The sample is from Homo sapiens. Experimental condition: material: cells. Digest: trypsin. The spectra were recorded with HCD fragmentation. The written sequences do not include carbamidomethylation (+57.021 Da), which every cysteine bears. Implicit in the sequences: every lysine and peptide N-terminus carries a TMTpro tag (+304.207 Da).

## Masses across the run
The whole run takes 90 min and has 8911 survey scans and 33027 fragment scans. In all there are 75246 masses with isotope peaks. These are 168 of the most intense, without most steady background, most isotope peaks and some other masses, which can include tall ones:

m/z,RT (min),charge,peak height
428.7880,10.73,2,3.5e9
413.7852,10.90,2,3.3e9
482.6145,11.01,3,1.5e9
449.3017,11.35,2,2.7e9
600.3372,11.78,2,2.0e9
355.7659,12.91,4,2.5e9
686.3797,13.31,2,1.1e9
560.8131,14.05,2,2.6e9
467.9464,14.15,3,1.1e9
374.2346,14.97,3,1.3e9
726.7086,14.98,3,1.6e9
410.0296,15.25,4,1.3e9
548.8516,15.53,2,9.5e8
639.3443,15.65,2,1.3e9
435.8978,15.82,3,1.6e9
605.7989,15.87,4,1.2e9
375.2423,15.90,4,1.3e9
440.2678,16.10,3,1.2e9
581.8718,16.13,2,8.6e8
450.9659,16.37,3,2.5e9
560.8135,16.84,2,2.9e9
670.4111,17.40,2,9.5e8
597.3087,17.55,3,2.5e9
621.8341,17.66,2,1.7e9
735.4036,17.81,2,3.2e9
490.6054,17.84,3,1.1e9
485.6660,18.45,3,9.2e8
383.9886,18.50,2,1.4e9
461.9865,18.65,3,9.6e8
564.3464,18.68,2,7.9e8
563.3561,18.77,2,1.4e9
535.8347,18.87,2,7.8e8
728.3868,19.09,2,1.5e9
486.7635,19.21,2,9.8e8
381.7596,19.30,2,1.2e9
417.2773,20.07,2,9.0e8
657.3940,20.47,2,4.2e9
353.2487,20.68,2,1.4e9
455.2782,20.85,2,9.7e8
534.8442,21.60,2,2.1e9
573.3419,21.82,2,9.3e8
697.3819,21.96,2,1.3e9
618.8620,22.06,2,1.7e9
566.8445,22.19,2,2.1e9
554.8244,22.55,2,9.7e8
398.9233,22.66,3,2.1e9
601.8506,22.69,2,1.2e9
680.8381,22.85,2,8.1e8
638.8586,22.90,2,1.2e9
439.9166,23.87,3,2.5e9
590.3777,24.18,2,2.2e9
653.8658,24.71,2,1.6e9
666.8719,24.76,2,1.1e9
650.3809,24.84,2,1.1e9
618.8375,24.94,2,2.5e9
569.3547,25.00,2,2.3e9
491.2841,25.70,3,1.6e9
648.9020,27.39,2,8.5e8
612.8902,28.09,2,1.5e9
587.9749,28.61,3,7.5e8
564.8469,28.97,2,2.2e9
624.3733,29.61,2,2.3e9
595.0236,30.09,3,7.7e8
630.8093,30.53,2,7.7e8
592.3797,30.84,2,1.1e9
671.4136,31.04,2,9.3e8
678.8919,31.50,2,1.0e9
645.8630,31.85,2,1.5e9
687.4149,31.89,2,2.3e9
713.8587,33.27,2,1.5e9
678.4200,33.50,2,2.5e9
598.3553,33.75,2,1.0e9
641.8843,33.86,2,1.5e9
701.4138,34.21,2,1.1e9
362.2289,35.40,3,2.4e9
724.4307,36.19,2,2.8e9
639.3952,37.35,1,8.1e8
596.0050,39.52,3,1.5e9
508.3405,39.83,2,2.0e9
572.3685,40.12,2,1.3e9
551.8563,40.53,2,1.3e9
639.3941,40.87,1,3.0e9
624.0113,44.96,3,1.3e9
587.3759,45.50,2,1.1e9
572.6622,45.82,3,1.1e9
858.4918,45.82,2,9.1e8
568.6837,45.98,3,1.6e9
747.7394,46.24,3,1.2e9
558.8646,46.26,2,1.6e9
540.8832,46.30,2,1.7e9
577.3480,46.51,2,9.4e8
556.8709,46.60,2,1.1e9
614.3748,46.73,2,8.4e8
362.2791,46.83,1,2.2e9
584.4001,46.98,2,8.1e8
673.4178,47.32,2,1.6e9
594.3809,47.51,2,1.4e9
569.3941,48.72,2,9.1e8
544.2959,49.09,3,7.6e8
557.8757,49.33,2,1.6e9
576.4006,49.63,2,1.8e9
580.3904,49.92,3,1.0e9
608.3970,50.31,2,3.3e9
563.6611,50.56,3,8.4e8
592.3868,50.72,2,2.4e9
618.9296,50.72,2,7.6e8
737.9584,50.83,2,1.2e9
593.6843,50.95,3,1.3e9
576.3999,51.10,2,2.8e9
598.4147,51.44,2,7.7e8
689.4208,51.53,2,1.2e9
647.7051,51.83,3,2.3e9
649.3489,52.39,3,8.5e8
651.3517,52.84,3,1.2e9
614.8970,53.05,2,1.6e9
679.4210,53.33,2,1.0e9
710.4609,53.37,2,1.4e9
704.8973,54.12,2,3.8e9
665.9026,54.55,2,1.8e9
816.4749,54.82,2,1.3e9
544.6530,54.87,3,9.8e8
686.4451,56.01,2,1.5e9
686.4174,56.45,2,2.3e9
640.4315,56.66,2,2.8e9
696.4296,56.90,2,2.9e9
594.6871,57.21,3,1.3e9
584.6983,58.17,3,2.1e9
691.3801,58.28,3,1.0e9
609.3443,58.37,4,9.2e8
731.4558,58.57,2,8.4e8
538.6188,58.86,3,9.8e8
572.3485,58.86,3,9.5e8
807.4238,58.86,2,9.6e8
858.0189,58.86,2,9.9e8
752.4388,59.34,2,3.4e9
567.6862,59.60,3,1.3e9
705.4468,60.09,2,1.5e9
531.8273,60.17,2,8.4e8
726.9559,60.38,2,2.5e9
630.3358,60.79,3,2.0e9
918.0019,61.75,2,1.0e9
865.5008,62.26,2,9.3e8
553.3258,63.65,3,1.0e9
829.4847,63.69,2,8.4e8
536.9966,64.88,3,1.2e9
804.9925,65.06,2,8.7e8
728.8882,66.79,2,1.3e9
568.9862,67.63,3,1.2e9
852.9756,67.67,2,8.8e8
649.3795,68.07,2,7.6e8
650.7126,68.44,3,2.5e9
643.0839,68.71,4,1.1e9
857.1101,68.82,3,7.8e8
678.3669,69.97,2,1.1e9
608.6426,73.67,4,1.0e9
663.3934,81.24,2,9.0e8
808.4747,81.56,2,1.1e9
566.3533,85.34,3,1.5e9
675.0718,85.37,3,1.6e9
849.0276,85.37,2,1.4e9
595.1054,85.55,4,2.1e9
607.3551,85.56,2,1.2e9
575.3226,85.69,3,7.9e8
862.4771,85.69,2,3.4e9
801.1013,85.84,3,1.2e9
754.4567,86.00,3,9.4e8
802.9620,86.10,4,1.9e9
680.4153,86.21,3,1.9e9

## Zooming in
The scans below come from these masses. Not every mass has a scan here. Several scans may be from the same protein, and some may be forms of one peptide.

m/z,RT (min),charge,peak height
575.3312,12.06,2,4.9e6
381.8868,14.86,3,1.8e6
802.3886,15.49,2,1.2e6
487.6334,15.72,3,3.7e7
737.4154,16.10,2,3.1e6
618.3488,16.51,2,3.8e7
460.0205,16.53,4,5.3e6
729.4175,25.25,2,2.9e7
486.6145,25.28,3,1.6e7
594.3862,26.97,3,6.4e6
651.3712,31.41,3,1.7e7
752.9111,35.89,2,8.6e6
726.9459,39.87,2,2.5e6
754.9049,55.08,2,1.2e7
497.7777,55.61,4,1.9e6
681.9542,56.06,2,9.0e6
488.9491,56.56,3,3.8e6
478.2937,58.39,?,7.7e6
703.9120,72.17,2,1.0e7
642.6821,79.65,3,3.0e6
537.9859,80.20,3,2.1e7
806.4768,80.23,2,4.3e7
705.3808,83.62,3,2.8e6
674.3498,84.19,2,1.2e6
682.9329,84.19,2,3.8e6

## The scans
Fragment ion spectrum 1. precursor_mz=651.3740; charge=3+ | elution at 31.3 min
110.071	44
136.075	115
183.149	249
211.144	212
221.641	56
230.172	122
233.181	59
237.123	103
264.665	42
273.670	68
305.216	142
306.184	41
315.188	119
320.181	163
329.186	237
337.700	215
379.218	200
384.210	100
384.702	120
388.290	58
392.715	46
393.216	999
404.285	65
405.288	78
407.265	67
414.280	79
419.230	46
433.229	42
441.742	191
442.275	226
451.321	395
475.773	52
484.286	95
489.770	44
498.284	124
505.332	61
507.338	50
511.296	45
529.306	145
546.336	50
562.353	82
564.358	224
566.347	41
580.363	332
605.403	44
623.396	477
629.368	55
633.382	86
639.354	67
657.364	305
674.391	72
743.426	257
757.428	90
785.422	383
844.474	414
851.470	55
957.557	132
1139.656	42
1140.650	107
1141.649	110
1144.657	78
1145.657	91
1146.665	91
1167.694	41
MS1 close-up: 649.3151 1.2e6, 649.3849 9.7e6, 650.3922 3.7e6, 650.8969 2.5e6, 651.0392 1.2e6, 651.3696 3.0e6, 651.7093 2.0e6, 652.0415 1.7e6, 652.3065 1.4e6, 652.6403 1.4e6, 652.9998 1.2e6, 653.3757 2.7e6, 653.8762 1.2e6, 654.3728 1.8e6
Explained peaks: 451.32 = y1 +K, 580.36 = y2 +E, 743.43 = y3 +Y, 844.47 = y4 +T, 957.56 = y5 +I, 1167.69 = y7 +PL, 442.28 = b1 +H, 221.64 = b1^2, 529.31 = b2 +S, 657.36 = b3 +Q, 329.19 = b3^2, 785.42 = b4 +Q, 393.22 = b4^2, 441.74 = b5^2 +P, 498.28 = b6^2 +L, 562.35 = y2-18, 511.30 = b2-18, 639.35 = b3-18, 320.18 = b3-18^2, 384.21 = b4-18^2, 384.70 = b4-17^2, 433.23 = b5-17^2, 489.77 = b6-17^2, 414.28 = a1, 629.37 = a3, 757.43 = a4, 183.15 = int PL-28, 211.14 = int PL, 110.07 = Imm-H, 136.08 = Imm-Y, 305.22 = intact tag
Matches:
#1 HSQQPLITYEK (almost certain, 99%)
From: Ferric-chelate reductase 1 (FRRS1, Q6ZNA5)

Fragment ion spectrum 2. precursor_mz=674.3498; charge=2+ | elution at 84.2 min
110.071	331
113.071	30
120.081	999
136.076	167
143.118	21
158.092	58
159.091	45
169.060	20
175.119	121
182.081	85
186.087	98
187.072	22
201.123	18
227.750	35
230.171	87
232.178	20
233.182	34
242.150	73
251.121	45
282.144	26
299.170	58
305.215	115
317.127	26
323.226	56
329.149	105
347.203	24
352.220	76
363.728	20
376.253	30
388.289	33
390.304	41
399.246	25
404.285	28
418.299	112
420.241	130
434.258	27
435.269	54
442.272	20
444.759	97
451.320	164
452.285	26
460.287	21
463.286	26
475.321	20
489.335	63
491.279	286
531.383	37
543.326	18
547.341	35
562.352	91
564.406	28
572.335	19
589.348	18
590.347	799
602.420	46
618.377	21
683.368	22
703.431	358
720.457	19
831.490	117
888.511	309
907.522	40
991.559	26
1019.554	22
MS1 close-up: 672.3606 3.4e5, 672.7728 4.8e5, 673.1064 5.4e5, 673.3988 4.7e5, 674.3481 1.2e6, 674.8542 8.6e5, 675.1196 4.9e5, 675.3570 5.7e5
Explained peaks: 182.08 = y1 +Y, 329.15 = y2 +F, 420.24 = b1 +D, 491.28 = b2 +A, 590.35 = b3 +V, 703.43 = b4 +L, 831.49 = b5 +Q, 888.51 = b6 +G, 1019.55 = b7 +M, 572.34 = b3-18, 463.29 = a2, 562.35 = a3, 991.56 = a7, 158.09 = int QG-28, 186.09 = int QG, 242.15 = int LQ, 299.17 = int LQG, 317.13 = int QGM, 120.08 = Imm-F, 136.08 = Imm-Y, 305.22 = intact tag
Matches:
#1 DAVLQGMFY (almost certain, 99%)
From: Glutamate--cysteine ligase catalytic subunit (GCLC, P48506)

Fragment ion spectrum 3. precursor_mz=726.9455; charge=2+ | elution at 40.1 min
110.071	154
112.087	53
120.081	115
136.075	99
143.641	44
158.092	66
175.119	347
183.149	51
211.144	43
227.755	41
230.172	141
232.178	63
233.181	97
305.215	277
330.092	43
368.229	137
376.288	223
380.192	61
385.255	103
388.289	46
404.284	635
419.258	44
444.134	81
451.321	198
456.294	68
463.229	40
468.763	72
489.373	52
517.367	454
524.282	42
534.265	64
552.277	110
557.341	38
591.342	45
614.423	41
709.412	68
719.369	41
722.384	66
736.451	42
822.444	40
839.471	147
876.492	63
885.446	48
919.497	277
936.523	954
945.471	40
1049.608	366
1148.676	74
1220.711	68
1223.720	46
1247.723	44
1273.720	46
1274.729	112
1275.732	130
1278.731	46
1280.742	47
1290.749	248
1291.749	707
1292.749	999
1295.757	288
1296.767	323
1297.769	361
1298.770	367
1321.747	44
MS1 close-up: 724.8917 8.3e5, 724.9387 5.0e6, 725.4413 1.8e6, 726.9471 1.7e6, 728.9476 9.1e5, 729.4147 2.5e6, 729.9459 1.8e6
Explained peaks: 175.12 = y1 +R, 385.26 = y3 +PL, 456.29 = y4 +A, 557.34 = y5 +T, 839.47 = y8 +PGQ, 936.52 = y9 +P, 468.76 = y9^2, 1049.61 = y10 +L, 404.28 = b1 +V, 517.37 = b2 +L, 614.42 = b3 +P, 158.09 = y1-17, 368.23 = y3-17, 822.44 = y8-17, 919.50 = y9-17, 1148.68 = b9-17, 376.29 = a1, 489.37 = a2, 380.19 = int PPGQ, 552.28 = int PPGQTA, 112.09 = Imm-R-17, 305.22 = intact tag
Matches:
#1 VLPPGQTAPLR (almost certain, 99%)
From: Activity-dependent neuroprotector homeobox protein 2 (ADNP2, Q6IQ32)

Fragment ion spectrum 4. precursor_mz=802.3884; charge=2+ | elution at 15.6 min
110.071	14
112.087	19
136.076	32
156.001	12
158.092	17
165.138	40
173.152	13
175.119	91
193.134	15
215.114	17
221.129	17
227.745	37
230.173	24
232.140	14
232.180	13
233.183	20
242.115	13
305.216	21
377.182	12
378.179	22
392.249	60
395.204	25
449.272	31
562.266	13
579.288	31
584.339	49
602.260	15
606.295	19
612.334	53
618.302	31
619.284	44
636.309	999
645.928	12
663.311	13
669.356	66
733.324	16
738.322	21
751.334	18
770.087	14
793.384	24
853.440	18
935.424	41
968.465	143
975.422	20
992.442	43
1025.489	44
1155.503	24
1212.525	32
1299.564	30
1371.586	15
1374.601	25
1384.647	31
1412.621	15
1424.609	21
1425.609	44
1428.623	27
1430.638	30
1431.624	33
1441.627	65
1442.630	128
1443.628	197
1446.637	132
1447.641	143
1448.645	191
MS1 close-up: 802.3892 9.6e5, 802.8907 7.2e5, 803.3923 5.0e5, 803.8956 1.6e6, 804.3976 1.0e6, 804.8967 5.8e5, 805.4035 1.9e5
Explained peaks: 175.12 = y1 +R, 232.14 = y2 +G, 395.20 = y3 +Y, 579.29 = y5 +PS, 636.31 = y6 +G, 751.33 = y7 +D, 935.42 = y9 +PS, 992.44 = y10 +G, 1155.50 = y11 +Y, 1212.53 = y12 +G, 392.25 = b1 +S, 449.27 = b2 +G, 612.33 = b3 +Y, 669.36 = b4 +G, 853.44 = b6 +PS, 968.47 = b7 +D, 1025.49 = b8 +G, 158.09 = y1-17, 215.11 = y2-17, 378.18 = y3-17, 562.27 = y5-17, 618.30 = y6-18, 619.28 = y6-17, 733.32 = y7-18, 975.42 = y10-17, 584.34 = a3, 793.38 = p-18^2, 242.12 = int GPS, 112.09 = Imm-R-17, 136.08 = Imm-Y, 305.22 = intact tag
Matches:
#1 SGYGPSDGPSYGR (almost certain, 99%)
From: BAG family molecular chaperone regulator 4 (BAG4, O95429)

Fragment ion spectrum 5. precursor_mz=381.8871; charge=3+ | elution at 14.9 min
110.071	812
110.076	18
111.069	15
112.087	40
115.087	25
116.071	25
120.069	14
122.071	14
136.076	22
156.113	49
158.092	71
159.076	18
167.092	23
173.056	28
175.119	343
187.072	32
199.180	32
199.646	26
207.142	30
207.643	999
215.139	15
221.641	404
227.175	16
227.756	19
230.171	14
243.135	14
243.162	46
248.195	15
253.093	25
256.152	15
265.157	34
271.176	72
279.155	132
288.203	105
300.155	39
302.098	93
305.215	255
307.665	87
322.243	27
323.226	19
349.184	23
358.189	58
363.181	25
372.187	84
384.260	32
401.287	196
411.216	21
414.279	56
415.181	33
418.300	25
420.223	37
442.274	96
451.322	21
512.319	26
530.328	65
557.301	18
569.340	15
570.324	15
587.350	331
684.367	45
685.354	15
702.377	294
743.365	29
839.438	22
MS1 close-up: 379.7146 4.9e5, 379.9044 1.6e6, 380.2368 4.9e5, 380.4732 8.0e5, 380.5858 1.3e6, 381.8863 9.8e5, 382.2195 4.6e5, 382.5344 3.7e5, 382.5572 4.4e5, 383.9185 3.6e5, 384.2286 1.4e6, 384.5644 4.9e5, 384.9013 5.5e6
Explained peaks: 175.12 = y1 +R, 288.20 = y2 +L, 401.29 = y3 +L, 530.33 = y4 +E, 587.35 = y5 +G, 702.38 = y6 +D, 442.27 = b1 +H, 221.64 = b1^2, 557.30 = b2 +D, 279.16 = b2^2, 307.67 = b3^2 +G, 743.37 = b4 +E, 372.19 = b4^2, 158.09 = y1-17, 271.18 = y2-17, 384.26 = y3-17, 512.32 = y4-18, 569.34 = y5-18, 570.32 = y5-17, 684.37 = y6-18, 685.35 = y6-17, 363.18 = b4-18^2, 414.28 = a1, 159.08 = int GE-28, 173.06 = int DG, 187.07 = int GE, 199.18 = int LL-28, 215.14 = int EL-28, 227.18 = int LL, 243.14 = int EL, 300.16 = int GEL, 302.10 = int DGE, 415.18 = int DGEL, 110.07 = Imm-H, 112.09 = Imm-R-17, 305.22 = intact tag
Matches:
#1 HDGELLR (almost certain, 99%)
From: Chromodomain-helicase-DNA-binding protein 8 (CHD8, Q9HCK8)

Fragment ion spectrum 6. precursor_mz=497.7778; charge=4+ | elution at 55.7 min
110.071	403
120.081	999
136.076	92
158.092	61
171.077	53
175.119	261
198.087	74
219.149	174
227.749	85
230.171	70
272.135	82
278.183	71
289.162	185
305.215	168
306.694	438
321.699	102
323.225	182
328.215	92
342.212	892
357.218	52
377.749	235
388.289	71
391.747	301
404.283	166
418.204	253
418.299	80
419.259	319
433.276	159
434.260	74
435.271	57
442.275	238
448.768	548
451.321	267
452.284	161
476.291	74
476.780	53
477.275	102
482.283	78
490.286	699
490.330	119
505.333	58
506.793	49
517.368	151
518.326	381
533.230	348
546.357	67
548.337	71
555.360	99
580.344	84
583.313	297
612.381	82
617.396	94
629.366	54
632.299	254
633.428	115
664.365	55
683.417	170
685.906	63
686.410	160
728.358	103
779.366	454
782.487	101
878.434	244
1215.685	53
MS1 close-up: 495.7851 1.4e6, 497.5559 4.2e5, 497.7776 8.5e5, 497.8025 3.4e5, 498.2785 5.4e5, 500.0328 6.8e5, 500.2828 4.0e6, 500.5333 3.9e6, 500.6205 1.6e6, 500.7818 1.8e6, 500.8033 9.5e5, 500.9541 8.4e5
Explained peaks: 175.12 = y1 +R, 289.16 = y2 +N, 418.20 = y3 +E, 533.23 = y4 +D, 632.30 = y5 +V, 779.37 = y6 +F, 878.43 = y7 +V, 442.28 = b1 +H, 555.36 = b2 +L, 278.18 = b2^2, 612.38 = b3 +G, 306.69 = b3^2, 683.42 = b4 +A, 342.21 = b4^2, 782.49 = b5 +V, 391.75 = b5^2, 448.77 = b6^2 +N, 158.09 = y1-17, 272.14 = y2-17, 490.29 = b7-18^2, 110.07 = Imm-H, 120.08 = Imm-F, 305.22 = intact tag
Matches:
#1 HLGAVNTIVFVDENR (almost certain, 99%)
From: Pre-mRNA-processing factor 17 (CDC40, O60508)

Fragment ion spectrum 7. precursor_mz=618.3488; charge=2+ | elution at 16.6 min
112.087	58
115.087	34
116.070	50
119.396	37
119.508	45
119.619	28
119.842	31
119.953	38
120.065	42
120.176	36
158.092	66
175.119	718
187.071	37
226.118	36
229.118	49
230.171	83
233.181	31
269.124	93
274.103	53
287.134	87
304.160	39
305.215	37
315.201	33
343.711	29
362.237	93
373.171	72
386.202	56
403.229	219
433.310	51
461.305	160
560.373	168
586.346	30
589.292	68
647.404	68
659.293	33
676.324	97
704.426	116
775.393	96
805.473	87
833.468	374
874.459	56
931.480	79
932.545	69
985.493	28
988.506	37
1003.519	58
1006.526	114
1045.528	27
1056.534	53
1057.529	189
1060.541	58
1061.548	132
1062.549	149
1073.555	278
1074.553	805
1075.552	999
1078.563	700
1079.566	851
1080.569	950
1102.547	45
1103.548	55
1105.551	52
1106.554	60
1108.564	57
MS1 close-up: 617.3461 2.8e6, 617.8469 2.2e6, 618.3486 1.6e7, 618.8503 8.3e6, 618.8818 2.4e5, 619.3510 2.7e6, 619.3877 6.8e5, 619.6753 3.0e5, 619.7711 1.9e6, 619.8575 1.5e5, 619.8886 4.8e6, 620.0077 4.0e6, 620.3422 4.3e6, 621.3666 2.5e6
Explained peaks: 175.12 = y1 +R, 304.16 = y2 +E, 403.23 = y3 +V, 589.29 = y5 +GE, 676.32 = y6 +S, 775.39 = y7 +V, 874.46 = y8 +V, 362.24 = b1 +G, 461.31 = b2 +V, 560.37 = b3 +V, 647.40 = b4 +S, 704.43 = b5 +G, 833.47 = b6 +E, 158.09 = y1-17, 287.13 = y2-17, 386.20 = y3-17, 659.29 = y6-17, 433.31 = a2, 805.47 = a6, 274.10 = int SGE, 373.17 = int VSGE, 112.09 = Imm-R-17, 305.22 = intact tag
Matches:
#1 GVVSGEVER (almost certain, 99%)
From: CCAAT/enhancer-binding protein zeta (CEBPZ, Q03701)

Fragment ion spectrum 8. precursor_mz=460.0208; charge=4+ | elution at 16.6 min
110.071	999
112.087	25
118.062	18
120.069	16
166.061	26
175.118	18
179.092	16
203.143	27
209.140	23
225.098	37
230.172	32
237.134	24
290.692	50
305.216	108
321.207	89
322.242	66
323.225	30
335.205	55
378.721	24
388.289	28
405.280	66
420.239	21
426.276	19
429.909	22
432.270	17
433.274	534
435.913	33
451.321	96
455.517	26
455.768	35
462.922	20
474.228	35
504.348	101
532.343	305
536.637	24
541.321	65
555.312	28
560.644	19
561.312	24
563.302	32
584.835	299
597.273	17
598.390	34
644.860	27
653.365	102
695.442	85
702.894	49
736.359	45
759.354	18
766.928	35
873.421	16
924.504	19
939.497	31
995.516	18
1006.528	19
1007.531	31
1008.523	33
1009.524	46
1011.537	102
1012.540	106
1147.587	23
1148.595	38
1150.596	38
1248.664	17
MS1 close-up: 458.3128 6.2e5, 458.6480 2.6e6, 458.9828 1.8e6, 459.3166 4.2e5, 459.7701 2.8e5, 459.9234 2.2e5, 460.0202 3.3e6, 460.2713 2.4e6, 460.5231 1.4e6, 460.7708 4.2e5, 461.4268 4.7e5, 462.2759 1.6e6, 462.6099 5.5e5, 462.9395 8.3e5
Explained peaks: 451.32 = y1 +K, 598.39 = y2 +F, 695.44 = y3 +P, 426.28 = y4^2 +R, 541.32 = y6^2 +TE, 584.84 = y7^2 +S, 653.37 = y8^2 +H, 435.91 = y8^3, 702.89 = y9^2 +V, 433.27 = b1 +Q, 532.34 = b2 +V, 335.21 = b3^2 +H, 378.72 = b4^2 +S, 462.92 = b9^3, 420.24 = b5-18^2, 563.30 = b7-17^2, 405.28 = a1, 504.35 = a2, 455.52 = p-18^4, 455.77 = p-17^4, 209.14 = int VH-28, 225.10 = int HS, 237.13 = int VH, 474.23 = int STER, 110.07 = Imm-H, 112.09 = Imm-R-17, 305.22 = intact tag
Matches:
#1 QVHSTERPFK (almost certain, 99%)
From: Myc-associated zinc finger protein (MAZ, P56270)

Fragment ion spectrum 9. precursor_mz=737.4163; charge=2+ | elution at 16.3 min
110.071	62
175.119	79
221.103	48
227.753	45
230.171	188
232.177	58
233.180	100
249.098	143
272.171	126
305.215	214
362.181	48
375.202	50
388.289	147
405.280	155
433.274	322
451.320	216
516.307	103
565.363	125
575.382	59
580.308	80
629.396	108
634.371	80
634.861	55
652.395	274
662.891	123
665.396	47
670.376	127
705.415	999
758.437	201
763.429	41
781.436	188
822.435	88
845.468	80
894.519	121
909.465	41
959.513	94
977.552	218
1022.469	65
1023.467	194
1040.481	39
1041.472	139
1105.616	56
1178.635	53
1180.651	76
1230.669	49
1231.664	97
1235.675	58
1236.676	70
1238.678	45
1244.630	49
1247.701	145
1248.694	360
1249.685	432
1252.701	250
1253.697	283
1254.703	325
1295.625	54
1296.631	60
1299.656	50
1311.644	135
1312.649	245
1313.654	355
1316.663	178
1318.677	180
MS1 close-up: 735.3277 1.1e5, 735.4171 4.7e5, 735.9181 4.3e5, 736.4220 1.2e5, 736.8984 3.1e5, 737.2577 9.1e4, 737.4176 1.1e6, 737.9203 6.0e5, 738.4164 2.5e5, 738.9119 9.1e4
Explained peaks: 451.32 = y1 +K, 565.36 = y2 +N, 652.40 = y3 +S, 781.44 = y4 +E, 894.52 = y5 +L, 433.27 = b1 +Q, 580.31 = b2 +M(ox), 822.44 = b4 +LE, 909.47 = b5 +S, 763.43 = y4-18, 977.55 = y6-64, 516.31 = b2-64, 629.40 = b3-64, 758.44 = b4-64, 845.47 = b5-64, 959.51 = b6-64, 405.28 = a1, 665.40 = a3, 705.42 = p-64^2, 305.22 = intact tag
Matches:
#1 QM(ox)LESNK (almost certain, 99%)
From: AP-3 complex subunit beta-1 (AP3B1, O00203)

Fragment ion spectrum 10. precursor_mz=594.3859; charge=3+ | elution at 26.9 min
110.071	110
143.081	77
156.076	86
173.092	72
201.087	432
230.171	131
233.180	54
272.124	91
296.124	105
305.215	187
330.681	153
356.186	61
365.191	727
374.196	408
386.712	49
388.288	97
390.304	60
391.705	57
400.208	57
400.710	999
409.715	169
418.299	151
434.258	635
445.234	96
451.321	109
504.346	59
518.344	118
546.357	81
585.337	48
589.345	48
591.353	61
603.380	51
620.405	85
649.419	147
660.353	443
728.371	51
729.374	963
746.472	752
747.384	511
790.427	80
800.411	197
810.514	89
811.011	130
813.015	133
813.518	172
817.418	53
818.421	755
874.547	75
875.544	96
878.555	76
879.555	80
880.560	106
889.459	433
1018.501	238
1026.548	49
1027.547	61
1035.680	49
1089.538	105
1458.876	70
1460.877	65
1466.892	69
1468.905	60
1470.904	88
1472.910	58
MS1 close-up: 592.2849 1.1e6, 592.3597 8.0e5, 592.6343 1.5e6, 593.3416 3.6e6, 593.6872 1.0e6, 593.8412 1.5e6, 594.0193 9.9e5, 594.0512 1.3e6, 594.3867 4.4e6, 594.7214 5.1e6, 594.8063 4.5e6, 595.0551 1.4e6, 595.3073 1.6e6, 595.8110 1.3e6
Explained peaks: 451.32 = y1 +K, 649.42 = y3 +PT, 746.47 = y4 +P, 418.30 = b1 +L, 546.36 = b2 +Q, 603.38 = b3 +G, 1035.68 = b4 +K, 518.34 = b4^2, 390.30 = a1, 305.22 = intact tag
Matches:
#1 LQGKPPTK (highly likely, 90%)
From: MBT domain-containing protein 1 (MBTD1, Q05BQ5) (or a close relative)

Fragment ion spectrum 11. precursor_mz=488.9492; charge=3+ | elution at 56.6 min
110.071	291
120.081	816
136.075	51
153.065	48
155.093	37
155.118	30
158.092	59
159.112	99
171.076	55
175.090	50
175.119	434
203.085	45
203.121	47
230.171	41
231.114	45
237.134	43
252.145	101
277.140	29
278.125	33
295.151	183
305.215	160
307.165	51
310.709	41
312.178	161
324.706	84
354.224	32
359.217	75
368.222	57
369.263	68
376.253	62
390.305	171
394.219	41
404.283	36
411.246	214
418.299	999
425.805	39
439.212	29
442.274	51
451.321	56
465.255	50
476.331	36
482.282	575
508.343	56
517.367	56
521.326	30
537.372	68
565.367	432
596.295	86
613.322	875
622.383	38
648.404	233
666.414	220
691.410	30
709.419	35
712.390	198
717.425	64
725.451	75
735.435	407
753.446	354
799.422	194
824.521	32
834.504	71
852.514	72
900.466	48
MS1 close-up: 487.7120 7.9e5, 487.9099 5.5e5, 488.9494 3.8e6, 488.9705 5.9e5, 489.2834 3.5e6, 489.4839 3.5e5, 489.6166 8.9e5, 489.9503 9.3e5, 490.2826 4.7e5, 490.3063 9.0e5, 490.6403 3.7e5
Explained peaks: 175.12 = y1 +R, 312.18 = y2 +H, 411.25 = y3 +V, 482.28 = y4 +A, 613.32 = y5 +M, 307.17 = y5^2, 712.39 = y6 +V, 799.42 = y7 +S, 900.47 = y8 +T, 418.30 = b1 +L, 565.37 = b2 +F, 666.41 = b3 +T, 753.45 = b4 +S, 852.51 = b5 +V, 158.09 = y1-17, 295.15 = y2-17, 394.22 = y3-17, 465.26 = y4-17, 596.30 = y5-17, 648.40 = b3-18, 735.44 = b4-18, 834.50 = b5-18, 390.31 = a1, 537.37 = a2, 725.45 = a4, 824.52 = a5, 175.09 = int MA-28, 203.09 = int MA, 203.12 = int VM-28, 231.11 = int VM, 237.13 = int VH, 439.21 = int MAVH, 110.07 = Imm-H, 120.08 = Imm-F, 305.22 = intact tag
Matches:
#1 LFTSVMAVHR (almost certain, 99%)
From: BBSome complex member BBS5 (BBS5, Q8N3I7)

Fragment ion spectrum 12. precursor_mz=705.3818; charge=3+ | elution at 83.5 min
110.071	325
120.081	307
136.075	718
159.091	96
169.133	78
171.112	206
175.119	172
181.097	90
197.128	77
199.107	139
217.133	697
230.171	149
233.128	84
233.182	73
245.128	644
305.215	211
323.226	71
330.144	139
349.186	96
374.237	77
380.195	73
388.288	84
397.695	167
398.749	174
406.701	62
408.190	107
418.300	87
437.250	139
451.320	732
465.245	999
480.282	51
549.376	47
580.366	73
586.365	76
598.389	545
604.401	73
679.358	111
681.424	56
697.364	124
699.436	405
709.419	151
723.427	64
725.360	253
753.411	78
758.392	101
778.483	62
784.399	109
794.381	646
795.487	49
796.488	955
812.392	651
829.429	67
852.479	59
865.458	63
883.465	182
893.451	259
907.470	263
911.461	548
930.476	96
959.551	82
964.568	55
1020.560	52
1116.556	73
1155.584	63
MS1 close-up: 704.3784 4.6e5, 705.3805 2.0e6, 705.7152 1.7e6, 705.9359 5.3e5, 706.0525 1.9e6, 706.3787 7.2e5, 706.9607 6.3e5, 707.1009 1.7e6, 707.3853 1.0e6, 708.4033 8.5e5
Explained peaks: 451.32 = y1 +K, 598.39 = y2 +F, 699.44 = y3 +T, 796.49 = y4 +P, 398.75 = y4^2, 959.55 = y5 +Y, 480.28 = y5^2, 465.25 = b1 +C, 725.36 = b3 +PY, 812.39 = b4 +S, 911.46 = b5 +V, 1155.58 = b7 +PF, 681.42 = y3-18, 778.48 = y4-18, 794.38 = b4-18, 893.45 = b5-18, 437.25 = a1, 697.36 = a3, 784.40 = a4, 883.47 = a5, 169.13 = int VP-28, 171.11 = int PT-28, 181.10 = int PT-18, 197.13 = int VP, 199.11 = int PT, 217.13 = int PF-28, 245.13 = int PF, 408.19 = int PFY, 120.08 = Imm-F, 136.08 = Imm-Y, 305.22 = intact tag
Matches:
#1 CPYSVPFYPTFK (almost certain, 99%)
From: mRNA export factor GLE1 (GLE1, Q53GS7)

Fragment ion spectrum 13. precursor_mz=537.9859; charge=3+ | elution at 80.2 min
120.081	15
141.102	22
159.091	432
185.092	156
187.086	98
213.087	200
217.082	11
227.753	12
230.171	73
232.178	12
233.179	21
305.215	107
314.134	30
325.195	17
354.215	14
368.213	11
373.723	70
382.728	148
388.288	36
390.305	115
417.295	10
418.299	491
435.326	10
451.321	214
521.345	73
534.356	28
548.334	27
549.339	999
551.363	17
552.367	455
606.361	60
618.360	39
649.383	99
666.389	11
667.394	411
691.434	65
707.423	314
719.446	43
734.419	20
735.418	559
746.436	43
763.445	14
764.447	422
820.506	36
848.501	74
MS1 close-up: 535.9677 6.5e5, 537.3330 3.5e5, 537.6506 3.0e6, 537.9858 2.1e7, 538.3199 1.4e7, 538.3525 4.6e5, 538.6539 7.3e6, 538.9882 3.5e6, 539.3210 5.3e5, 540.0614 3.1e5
Explained peaks: 451.32 = y1 +K, 552.37 = y2 +T, 667.39 = y3 +D, 764.45 = y4 +P, 382.73 = y4^2, 418.30 = b1 +L, 549.34 = b2 +M, 735.42 = b3 +W, 848.50 = b4 +I, 534.36 = y2-18, 649.38 = y3-18, 325.20 = y3-18^2, 746.44 = y4-18, 373.72 = y4-18^2, 390.31 = a1, 521.35 = a2, 707.42 = a3, 820.51 = a4, 185.09 = int PD-28, 213.09 = int PD, 217.08 = int DT, 314.13 = int PDT, 159.09 = Imm-W, 305.22 = intact tag
Matches:
#1 LMWIPDTK (almost certain, 99%)
From: DDB1- and CUL4-associated factor 7 (DCAF7, P61962)

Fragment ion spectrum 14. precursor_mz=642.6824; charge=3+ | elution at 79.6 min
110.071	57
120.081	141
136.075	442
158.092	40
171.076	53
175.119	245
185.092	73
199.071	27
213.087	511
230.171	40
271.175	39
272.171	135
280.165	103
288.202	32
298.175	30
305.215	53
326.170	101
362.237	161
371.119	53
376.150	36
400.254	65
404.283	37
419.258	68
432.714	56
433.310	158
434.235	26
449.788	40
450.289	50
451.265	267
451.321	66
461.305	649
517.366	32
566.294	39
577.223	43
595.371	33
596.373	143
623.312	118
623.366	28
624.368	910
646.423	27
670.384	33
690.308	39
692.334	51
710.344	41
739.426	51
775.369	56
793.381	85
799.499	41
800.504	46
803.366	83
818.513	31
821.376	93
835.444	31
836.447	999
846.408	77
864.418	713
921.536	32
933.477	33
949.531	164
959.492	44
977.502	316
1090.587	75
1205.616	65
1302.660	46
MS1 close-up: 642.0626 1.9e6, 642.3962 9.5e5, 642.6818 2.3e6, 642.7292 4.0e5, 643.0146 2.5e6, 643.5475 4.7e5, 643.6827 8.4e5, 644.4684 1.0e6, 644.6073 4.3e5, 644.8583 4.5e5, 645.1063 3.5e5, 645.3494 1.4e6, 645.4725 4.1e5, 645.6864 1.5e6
Explained peaks: 175.12 = y1 +R, 288.20 = y2 +L, 451.27 = y3 +Y, 566.29 = y4 +D, 623.31 = y5 +G, 710.34 = y6 +S, 793.38 = y7 +T(-h2o), 864.42 = y8 +A, 432.71 = y8^2, 977.50 = y9 +L, 1090.59 = y10 +L, 1205.62 = y11 +D, 1302.66 = y12 +P, 362.24 = b1 +G, 461.31 = b2 +V, 624.37 = b3 +Y, 836.45 = b5 +PD, 949.53 = b6 +L, 158.09 = y1-17, 271.18 = y2-17, 434.24 = y3-17, 692.33 = y6-18, 775.37 = y7-18, 846.41 = y8-18, 959.49 = y9-18, 433.31 = a2, 596.37 = a3, 921.54 = a6, 171.08 = int T(-h2o)S, 185.09 = int PD-28, 213.09 = int PD, 326.17 = int PDL, 376.15 = int YPD, 136.08 = Imm-Y, 305.22 = intact tag
Matches:
#1 GVYPDLLAT(-h2o)SGDYLR (more likely than not, 80%)
#2 GVYPDLLATS(-h2o)GDYLR (less likely, 5%)
The doubt is over which residue is modified.
From: DDB1- and CUL4-associated factor 7 (DCAF7, P61962)

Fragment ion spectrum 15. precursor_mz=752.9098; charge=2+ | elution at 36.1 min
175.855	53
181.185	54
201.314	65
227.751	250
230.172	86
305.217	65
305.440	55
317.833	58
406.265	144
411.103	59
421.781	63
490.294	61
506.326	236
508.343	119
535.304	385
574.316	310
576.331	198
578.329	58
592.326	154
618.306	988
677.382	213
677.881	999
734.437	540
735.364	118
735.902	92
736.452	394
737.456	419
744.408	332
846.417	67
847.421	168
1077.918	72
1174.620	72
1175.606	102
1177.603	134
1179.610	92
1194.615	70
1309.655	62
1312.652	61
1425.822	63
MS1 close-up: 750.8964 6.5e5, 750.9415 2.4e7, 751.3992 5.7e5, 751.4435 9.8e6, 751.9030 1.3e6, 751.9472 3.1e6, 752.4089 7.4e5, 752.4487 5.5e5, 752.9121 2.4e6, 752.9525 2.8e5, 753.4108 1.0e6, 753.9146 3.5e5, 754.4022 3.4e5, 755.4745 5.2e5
Explained peaks: no ion series assigned
Matches: not identified

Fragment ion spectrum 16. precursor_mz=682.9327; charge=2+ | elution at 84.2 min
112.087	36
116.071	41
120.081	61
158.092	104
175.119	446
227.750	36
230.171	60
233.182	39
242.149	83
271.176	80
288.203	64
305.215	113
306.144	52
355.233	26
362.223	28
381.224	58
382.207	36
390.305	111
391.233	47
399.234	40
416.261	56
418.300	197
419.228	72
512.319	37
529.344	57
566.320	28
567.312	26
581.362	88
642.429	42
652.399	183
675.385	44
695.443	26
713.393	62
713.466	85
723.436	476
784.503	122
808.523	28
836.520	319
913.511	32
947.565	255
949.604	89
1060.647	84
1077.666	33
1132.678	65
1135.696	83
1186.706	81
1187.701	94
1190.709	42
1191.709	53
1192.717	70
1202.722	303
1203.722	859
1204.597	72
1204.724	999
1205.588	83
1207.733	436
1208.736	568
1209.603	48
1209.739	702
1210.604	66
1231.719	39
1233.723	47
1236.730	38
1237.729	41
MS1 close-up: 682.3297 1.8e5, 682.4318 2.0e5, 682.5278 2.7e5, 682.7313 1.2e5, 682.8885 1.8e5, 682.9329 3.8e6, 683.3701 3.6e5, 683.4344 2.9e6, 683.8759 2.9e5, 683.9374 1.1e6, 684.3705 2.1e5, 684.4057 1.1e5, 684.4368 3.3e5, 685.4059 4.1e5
Explained peaks: 175.12 = y1 +R, 288.20 = y2 +L, 416.26 = y3 +Q, 529.34 = y4 +I, 642.43 = y5 +I, 713.47 = y6 +A, 784.50 = y7 +A, 947.57 = y8 +Y, 418.30 = b1 +L, 581.36 = b2 +Y, 652.40 = b3 +A, 723.44 = b4 +A, 836.52 = b5 +I, 949.60 = b6 +I, 1077.67 = b7 +Q, 158.09 = y1-17, 271.18 = y2-17, 399.23 = y3-17, 512.32 = y4-17, 390.31 = a1, 695.44 = a4, 808.52 = a5, 306.14 = int YAA, 355.23 = int IIQ, 419.23 = int YAAI, 112.09 = Imm-R-17, 305.22 = intact tag
Matches:
#1 LYAAIIQLR (almost certain, 99%)
From: mRNA export factor GLE1 (GLE1, Q53GS7)

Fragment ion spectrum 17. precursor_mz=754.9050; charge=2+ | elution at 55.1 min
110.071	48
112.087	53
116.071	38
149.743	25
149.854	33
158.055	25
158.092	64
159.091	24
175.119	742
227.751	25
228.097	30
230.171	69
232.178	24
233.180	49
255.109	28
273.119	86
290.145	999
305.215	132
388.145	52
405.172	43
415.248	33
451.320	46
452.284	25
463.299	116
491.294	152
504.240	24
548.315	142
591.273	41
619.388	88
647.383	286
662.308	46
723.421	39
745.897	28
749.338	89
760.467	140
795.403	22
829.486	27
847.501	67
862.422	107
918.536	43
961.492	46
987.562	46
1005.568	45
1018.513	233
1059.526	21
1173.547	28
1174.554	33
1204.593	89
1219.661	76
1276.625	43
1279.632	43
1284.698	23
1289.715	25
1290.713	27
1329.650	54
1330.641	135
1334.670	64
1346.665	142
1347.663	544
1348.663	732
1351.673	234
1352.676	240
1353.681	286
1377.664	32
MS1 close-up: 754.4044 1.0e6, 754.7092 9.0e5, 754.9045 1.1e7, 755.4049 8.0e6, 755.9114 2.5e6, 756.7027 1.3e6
Explained peaks: 175.12 = y1 +R, 290.15 = y2 +D, 405.17 = y3 +D, 504.24 = y4 +V, 591.27 = y5 +S, 662.31 = y6 +A, 749.34 = y7 +S, 862.42 = y8 +I, 961.49 = y9 +V, 1018.51 = y10 +G, 491.29 = b1 +W, 548.32 = b2 +G, 647.38 = b3 +V, 760.47 = b4 +I, 847.50 = b5 +S, 918.54 = b6 +A, 1005.57 = b7 +S, 1219.66 = b9 +VD, 158.09 = y1-17, 273.12 = y2-17, 388.15 = y3-17, 829.49 = b5-18, 987.56 = b7-18, 463.30 = a1, 619.39 = a3, 745.90 = p-18^2, 112.09 = Imm-R-17, 159.09 = Imm-W, 305.22 = intact tag
Matches:
#1 WGVISASVDDR (almost certain, 99%)
From: Glutamate--cysteine ligase catalytic subunit (GCLC, P48506)

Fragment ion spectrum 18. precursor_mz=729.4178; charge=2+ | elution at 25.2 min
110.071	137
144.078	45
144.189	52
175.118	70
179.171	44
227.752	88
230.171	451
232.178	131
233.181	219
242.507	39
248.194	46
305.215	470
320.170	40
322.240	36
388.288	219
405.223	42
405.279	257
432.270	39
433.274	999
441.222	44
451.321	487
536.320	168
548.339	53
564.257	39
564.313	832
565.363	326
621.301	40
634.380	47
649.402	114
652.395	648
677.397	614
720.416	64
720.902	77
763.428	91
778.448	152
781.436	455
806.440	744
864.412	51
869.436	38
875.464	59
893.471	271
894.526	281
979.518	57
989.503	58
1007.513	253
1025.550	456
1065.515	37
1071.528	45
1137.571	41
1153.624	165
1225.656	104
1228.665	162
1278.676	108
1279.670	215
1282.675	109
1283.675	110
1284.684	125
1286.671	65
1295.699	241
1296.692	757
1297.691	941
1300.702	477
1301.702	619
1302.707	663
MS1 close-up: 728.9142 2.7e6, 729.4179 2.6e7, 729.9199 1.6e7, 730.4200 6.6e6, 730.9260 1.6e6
Relative to scan 9, this peptide measures about 16.00 Da lighter. The peaks in common include that scan's b1, y1, y2, y3, y4 and y5. Moved by the same mass: scan 9's b2 to 564.31, b4 to 806.44, b5 to 893.47.
Explained peaks: 451.32 = y1 +K, 565.36 = y2 +N, 652.40 = y3 +S, 781.44 = y4 +E, 894.53 = y5 +L, 433.27 = b1 +Q, 564.31 = b2 +M, 677.40 = b3 +L, 806.44 = b4 +E, 893.47 = b5 +S, 1007.51 = b6 +N, 548.34 = y2-17, 634.38 = y3-18, 763.43 = y4-18, 875.46 = b5-18, 989.50 = b6-18, 405.28 = a1, 536.32 = a2, 649.40 = a3, 778.45 = a4, 979.52 = a6, 720.42 = p-18^2, 720.90 = p-17^2, 305.22 = intact tag
Matches:
#1 QMLESNK (almost certain, 99%)
From: AP-3 complex subunit beta-1 (AP3B1, O00203)

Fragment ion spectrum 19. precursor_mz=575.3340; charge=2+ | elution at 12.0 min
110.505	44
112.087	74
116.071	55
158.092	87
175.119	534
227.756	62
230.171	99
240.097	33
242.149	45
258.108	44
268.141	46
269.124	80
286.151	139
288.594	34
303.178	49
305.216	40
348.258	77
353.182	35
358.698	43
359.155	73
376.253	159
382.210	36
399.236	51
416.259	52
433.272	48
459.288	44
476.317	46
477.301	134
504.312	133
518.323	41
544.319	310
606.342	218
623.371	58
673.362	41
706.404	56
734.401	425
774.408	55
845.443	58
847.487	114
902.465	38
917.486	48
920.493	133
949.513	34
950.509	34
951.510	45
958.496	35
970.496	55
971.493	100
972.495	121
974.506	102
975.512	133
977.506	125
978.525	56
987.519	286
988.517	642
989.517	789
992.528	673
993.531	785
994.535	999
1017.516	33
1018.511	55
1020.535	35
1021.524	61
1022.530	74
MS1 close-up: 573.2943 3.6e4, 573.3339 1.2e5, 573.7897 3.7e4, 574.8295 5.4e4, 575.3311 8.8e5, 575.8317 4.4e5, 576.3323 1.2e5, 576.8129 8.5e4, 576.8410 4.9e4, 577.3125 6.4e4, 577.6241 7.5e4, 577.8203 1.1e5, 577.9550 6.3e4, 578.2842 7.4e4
Explained peaks: 175.12 = y1 +R, 303.18 = y2 +Q, 416.26 = y3 +L, 544.32 = y4 +Q, 673.36 = y5 +E, 774.41 = y6 +T, 376.25 = b1 +A, 477.30 = b2 +T, 606.34 = b3 +E, 734.40 = b4 +Q, 847.49 = b5 +L, 158.09 = y1-17, 286.15 = y2-17, 399.24 = y3-17, 459.29 = b2-18, 348.26 = a1, 706.40 = a4, 359.16 = int TEQ, 112.09 = Imm-R-17, 305.22 = intact tag
Matches:
#1 ATEQLQR (almost certain, 99%)
From: Syntaxin-12 (STX12, Q86Y82)

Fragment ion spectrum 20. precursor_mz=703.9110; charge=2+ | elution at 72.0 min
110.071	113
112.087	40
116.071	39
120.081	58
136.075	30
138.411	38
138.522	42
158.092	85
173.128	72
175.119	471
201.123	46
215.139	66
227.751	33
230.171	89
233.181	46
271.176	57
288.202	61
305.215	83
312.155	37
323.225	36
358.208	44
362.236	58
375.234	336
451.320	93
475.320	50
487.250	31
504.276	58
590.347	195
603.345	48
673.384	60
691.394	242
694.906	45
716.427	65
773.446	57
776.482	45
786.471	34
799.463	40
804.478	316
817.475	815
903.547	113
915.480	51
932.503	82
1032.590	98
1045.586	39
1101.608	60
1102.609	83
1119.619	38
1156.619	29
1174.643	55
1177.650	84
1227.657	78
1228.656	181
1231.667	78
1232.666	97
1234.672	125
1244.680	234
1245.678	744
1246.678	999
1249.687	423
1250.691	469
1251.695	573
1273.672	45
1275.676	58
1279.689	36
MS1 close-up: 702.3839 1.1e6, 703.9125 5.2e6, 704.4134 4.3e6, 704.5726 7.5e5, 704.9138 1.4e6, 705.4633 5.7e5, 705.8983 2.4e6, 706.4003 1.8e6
Explained peaks: 175.12 = y1 +R, 288.20 = y2 +I, 375.23 = y3 +S, 504.28 = y4 +E, 603.35 = y5 +V, 716.43 = y6 +L, 817.48 = y7 +T, 932.50 = y8 +D, 1045.59 = y9 +L, 362.24 = b1 +G, 475.32 = b2 +L, 590.35 = b3 +D, 691.39 = b4 +T, 804.48 = b5 +L, 903.55 = b6 +V, 1032.59 = b7 +E, 1119.62 = b8 +S, 158.09 = y1-17, 271.18 = y2-17, 358.21 = y3-17, 487.25 = y4-17, 799.46 = y7-18, 915.48 = y8-17, 673.38 = b4-18, 786.47 = b5-18, 1101.61 = b8-18, 776.48 = a5, 694.91 = p-18^2, 112.09 = Imm-R-17, 305.22 = intact tag
Matches:
#1 GLDTLVESIR (almost certain, 99%)
From: B-cell lymphoma/leukemia 10 (BCL10, O95999)

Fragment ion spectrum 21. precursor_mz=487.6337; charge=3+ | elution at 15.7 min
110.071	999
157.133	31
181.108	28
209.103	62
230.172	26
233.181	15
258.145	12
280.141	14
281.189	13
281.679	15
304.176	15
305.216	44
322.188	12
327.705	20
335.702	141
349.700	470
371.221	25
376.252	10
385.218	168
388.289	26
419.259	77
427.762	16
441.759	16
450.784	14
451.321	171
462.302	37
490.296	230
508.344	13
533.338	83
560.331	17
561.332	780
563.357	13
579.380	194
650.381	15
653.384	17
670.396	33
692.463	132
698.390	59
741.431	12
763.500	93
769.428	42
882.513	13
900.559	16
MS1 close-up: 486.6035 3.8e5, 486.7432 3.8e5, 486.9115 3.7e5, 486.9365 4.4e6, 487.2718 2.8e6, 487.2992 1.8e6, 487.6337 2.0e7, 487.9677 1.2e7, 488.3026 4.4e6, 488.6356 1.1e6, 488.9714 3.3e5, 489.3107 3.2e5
Explained peaks: 451.32 = y1 +K, 579.38 = y2 +Q, 692.46 = y3 +I, 763.50 = y4 +A, 900.56 = y5 +H, 450.78 = y5^2, 419.26 = b1 +N, 490.30 = b2 +A, 561.33 = b3 +A, 698.39 = b4 +H, 349.70 = b4^2, 769.43 = b5 +A, 385.22 = b5^2, 882.51 = b6 +I, 441.76 = b6^2, 281.68 = y2-17^2, 462.30 = a2, 533.34 = a3, 670.40 = a4, 741.43 = a5, 181.11 = int AH-28, 209.10 = int AH, 280.14 = int AAH, 322.19 = int HAI, 110.07 = Imm-H, 305.22 = intact tag
Matches:
#1 NAAHAIQK (almost certain, 99%)
From: AP-3 complex subunit beta-1 (AP3B1, O00203)

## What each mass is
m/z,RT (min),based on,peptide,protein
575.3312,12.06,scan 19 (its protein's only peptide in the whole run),ATEQLQR,STX12 (rests on one peptide)
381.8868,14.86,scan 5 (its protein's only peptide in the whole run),HDGELLR,CHD8 (rests on one peptide)
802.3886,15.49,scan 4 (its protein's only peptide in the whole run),SGYGPSDGPSYGR,BAG4 (rests on one peptide)
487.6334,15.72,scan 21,NAAHAIQK,AP3B1
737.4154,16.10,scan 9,QM(ox)LESNK,AP3B1
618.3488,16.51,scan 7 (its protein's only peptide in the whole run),GVVSGEVER,CEBPZ (rests on one peptide)
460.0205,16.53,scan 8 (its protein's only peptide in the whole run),QVHSTERPFK,MAZ (rests on one peptide)
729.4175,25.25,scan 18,QMLESNK,AP3B1
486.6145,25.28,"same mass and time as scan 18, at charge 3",QMLESNK,AP3B1
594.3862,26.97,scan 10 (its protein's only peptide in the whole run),LQGKPPTK,MBTD1 (or a close relative) (rests on one peptide)
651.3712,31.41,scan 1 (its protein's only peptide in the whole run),HSQQPLITYEK,FRRS1 (rests on one peptide)
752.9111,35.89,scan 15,unlabelled,-
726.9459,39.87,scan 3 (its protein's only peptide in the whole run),VLPPGQTAPLR,ADNP2 (rests on one peptide)
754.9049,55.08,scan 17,WGVISASVDDR,GCLC
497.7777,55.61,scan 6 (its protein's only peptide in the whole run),HLGAVNTIVFVDENR,CDC40 (rests on one peptide)
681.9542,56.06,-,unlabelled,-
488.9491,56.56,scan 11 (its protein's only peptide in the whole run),LFTSVMAVHR,BBS5 (rests on one peptide)
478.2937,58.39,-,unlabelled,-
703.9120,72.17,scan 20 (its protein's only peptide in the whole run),GLDTLVESIR,BCL10 (rests on one peptide)
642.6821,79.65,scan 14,GVYPDLLAT(-h2o)SGDYLR (site uncertain),DCAF7
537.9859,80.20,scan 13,LMWIPDTK,DCAF7
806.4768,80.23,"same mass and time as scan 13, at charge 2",LMWIPDTK,DCAF7
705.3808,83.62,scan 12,CPYSVPFYPTFK,GLE1
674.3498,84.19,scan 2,DAVLQGMFY,GCLC
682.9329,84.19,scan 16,LYAAIIQLR,GLE1

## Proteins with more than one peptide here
- Scans 2 and 17: 2 peptides of Glutamate--cysteine ligase catalytic subunit (GCLC, P48506). These scans cover residues 297-307 and 477-485 of its 637 residues.
- Scans 9, 18 and 21: 2 peptides of AP-3 complex subunit beta-1 (AP3B1, O00203). These scans cover residues 49-55 and 169-176 of its 1094 residues.
- Scans 12 and 16: 2 peptides of mRNA export factor GLE1 (GLE1, Q53GS7). These scans cover residues 528-539 and 576-584 of its 698 residues.
- Scans 13 and 14: 2 peptides of DDB1- and CUL4-associated factor 7 (DCAF7, P61962). These scans cover residues 74-96 of its 342 residues.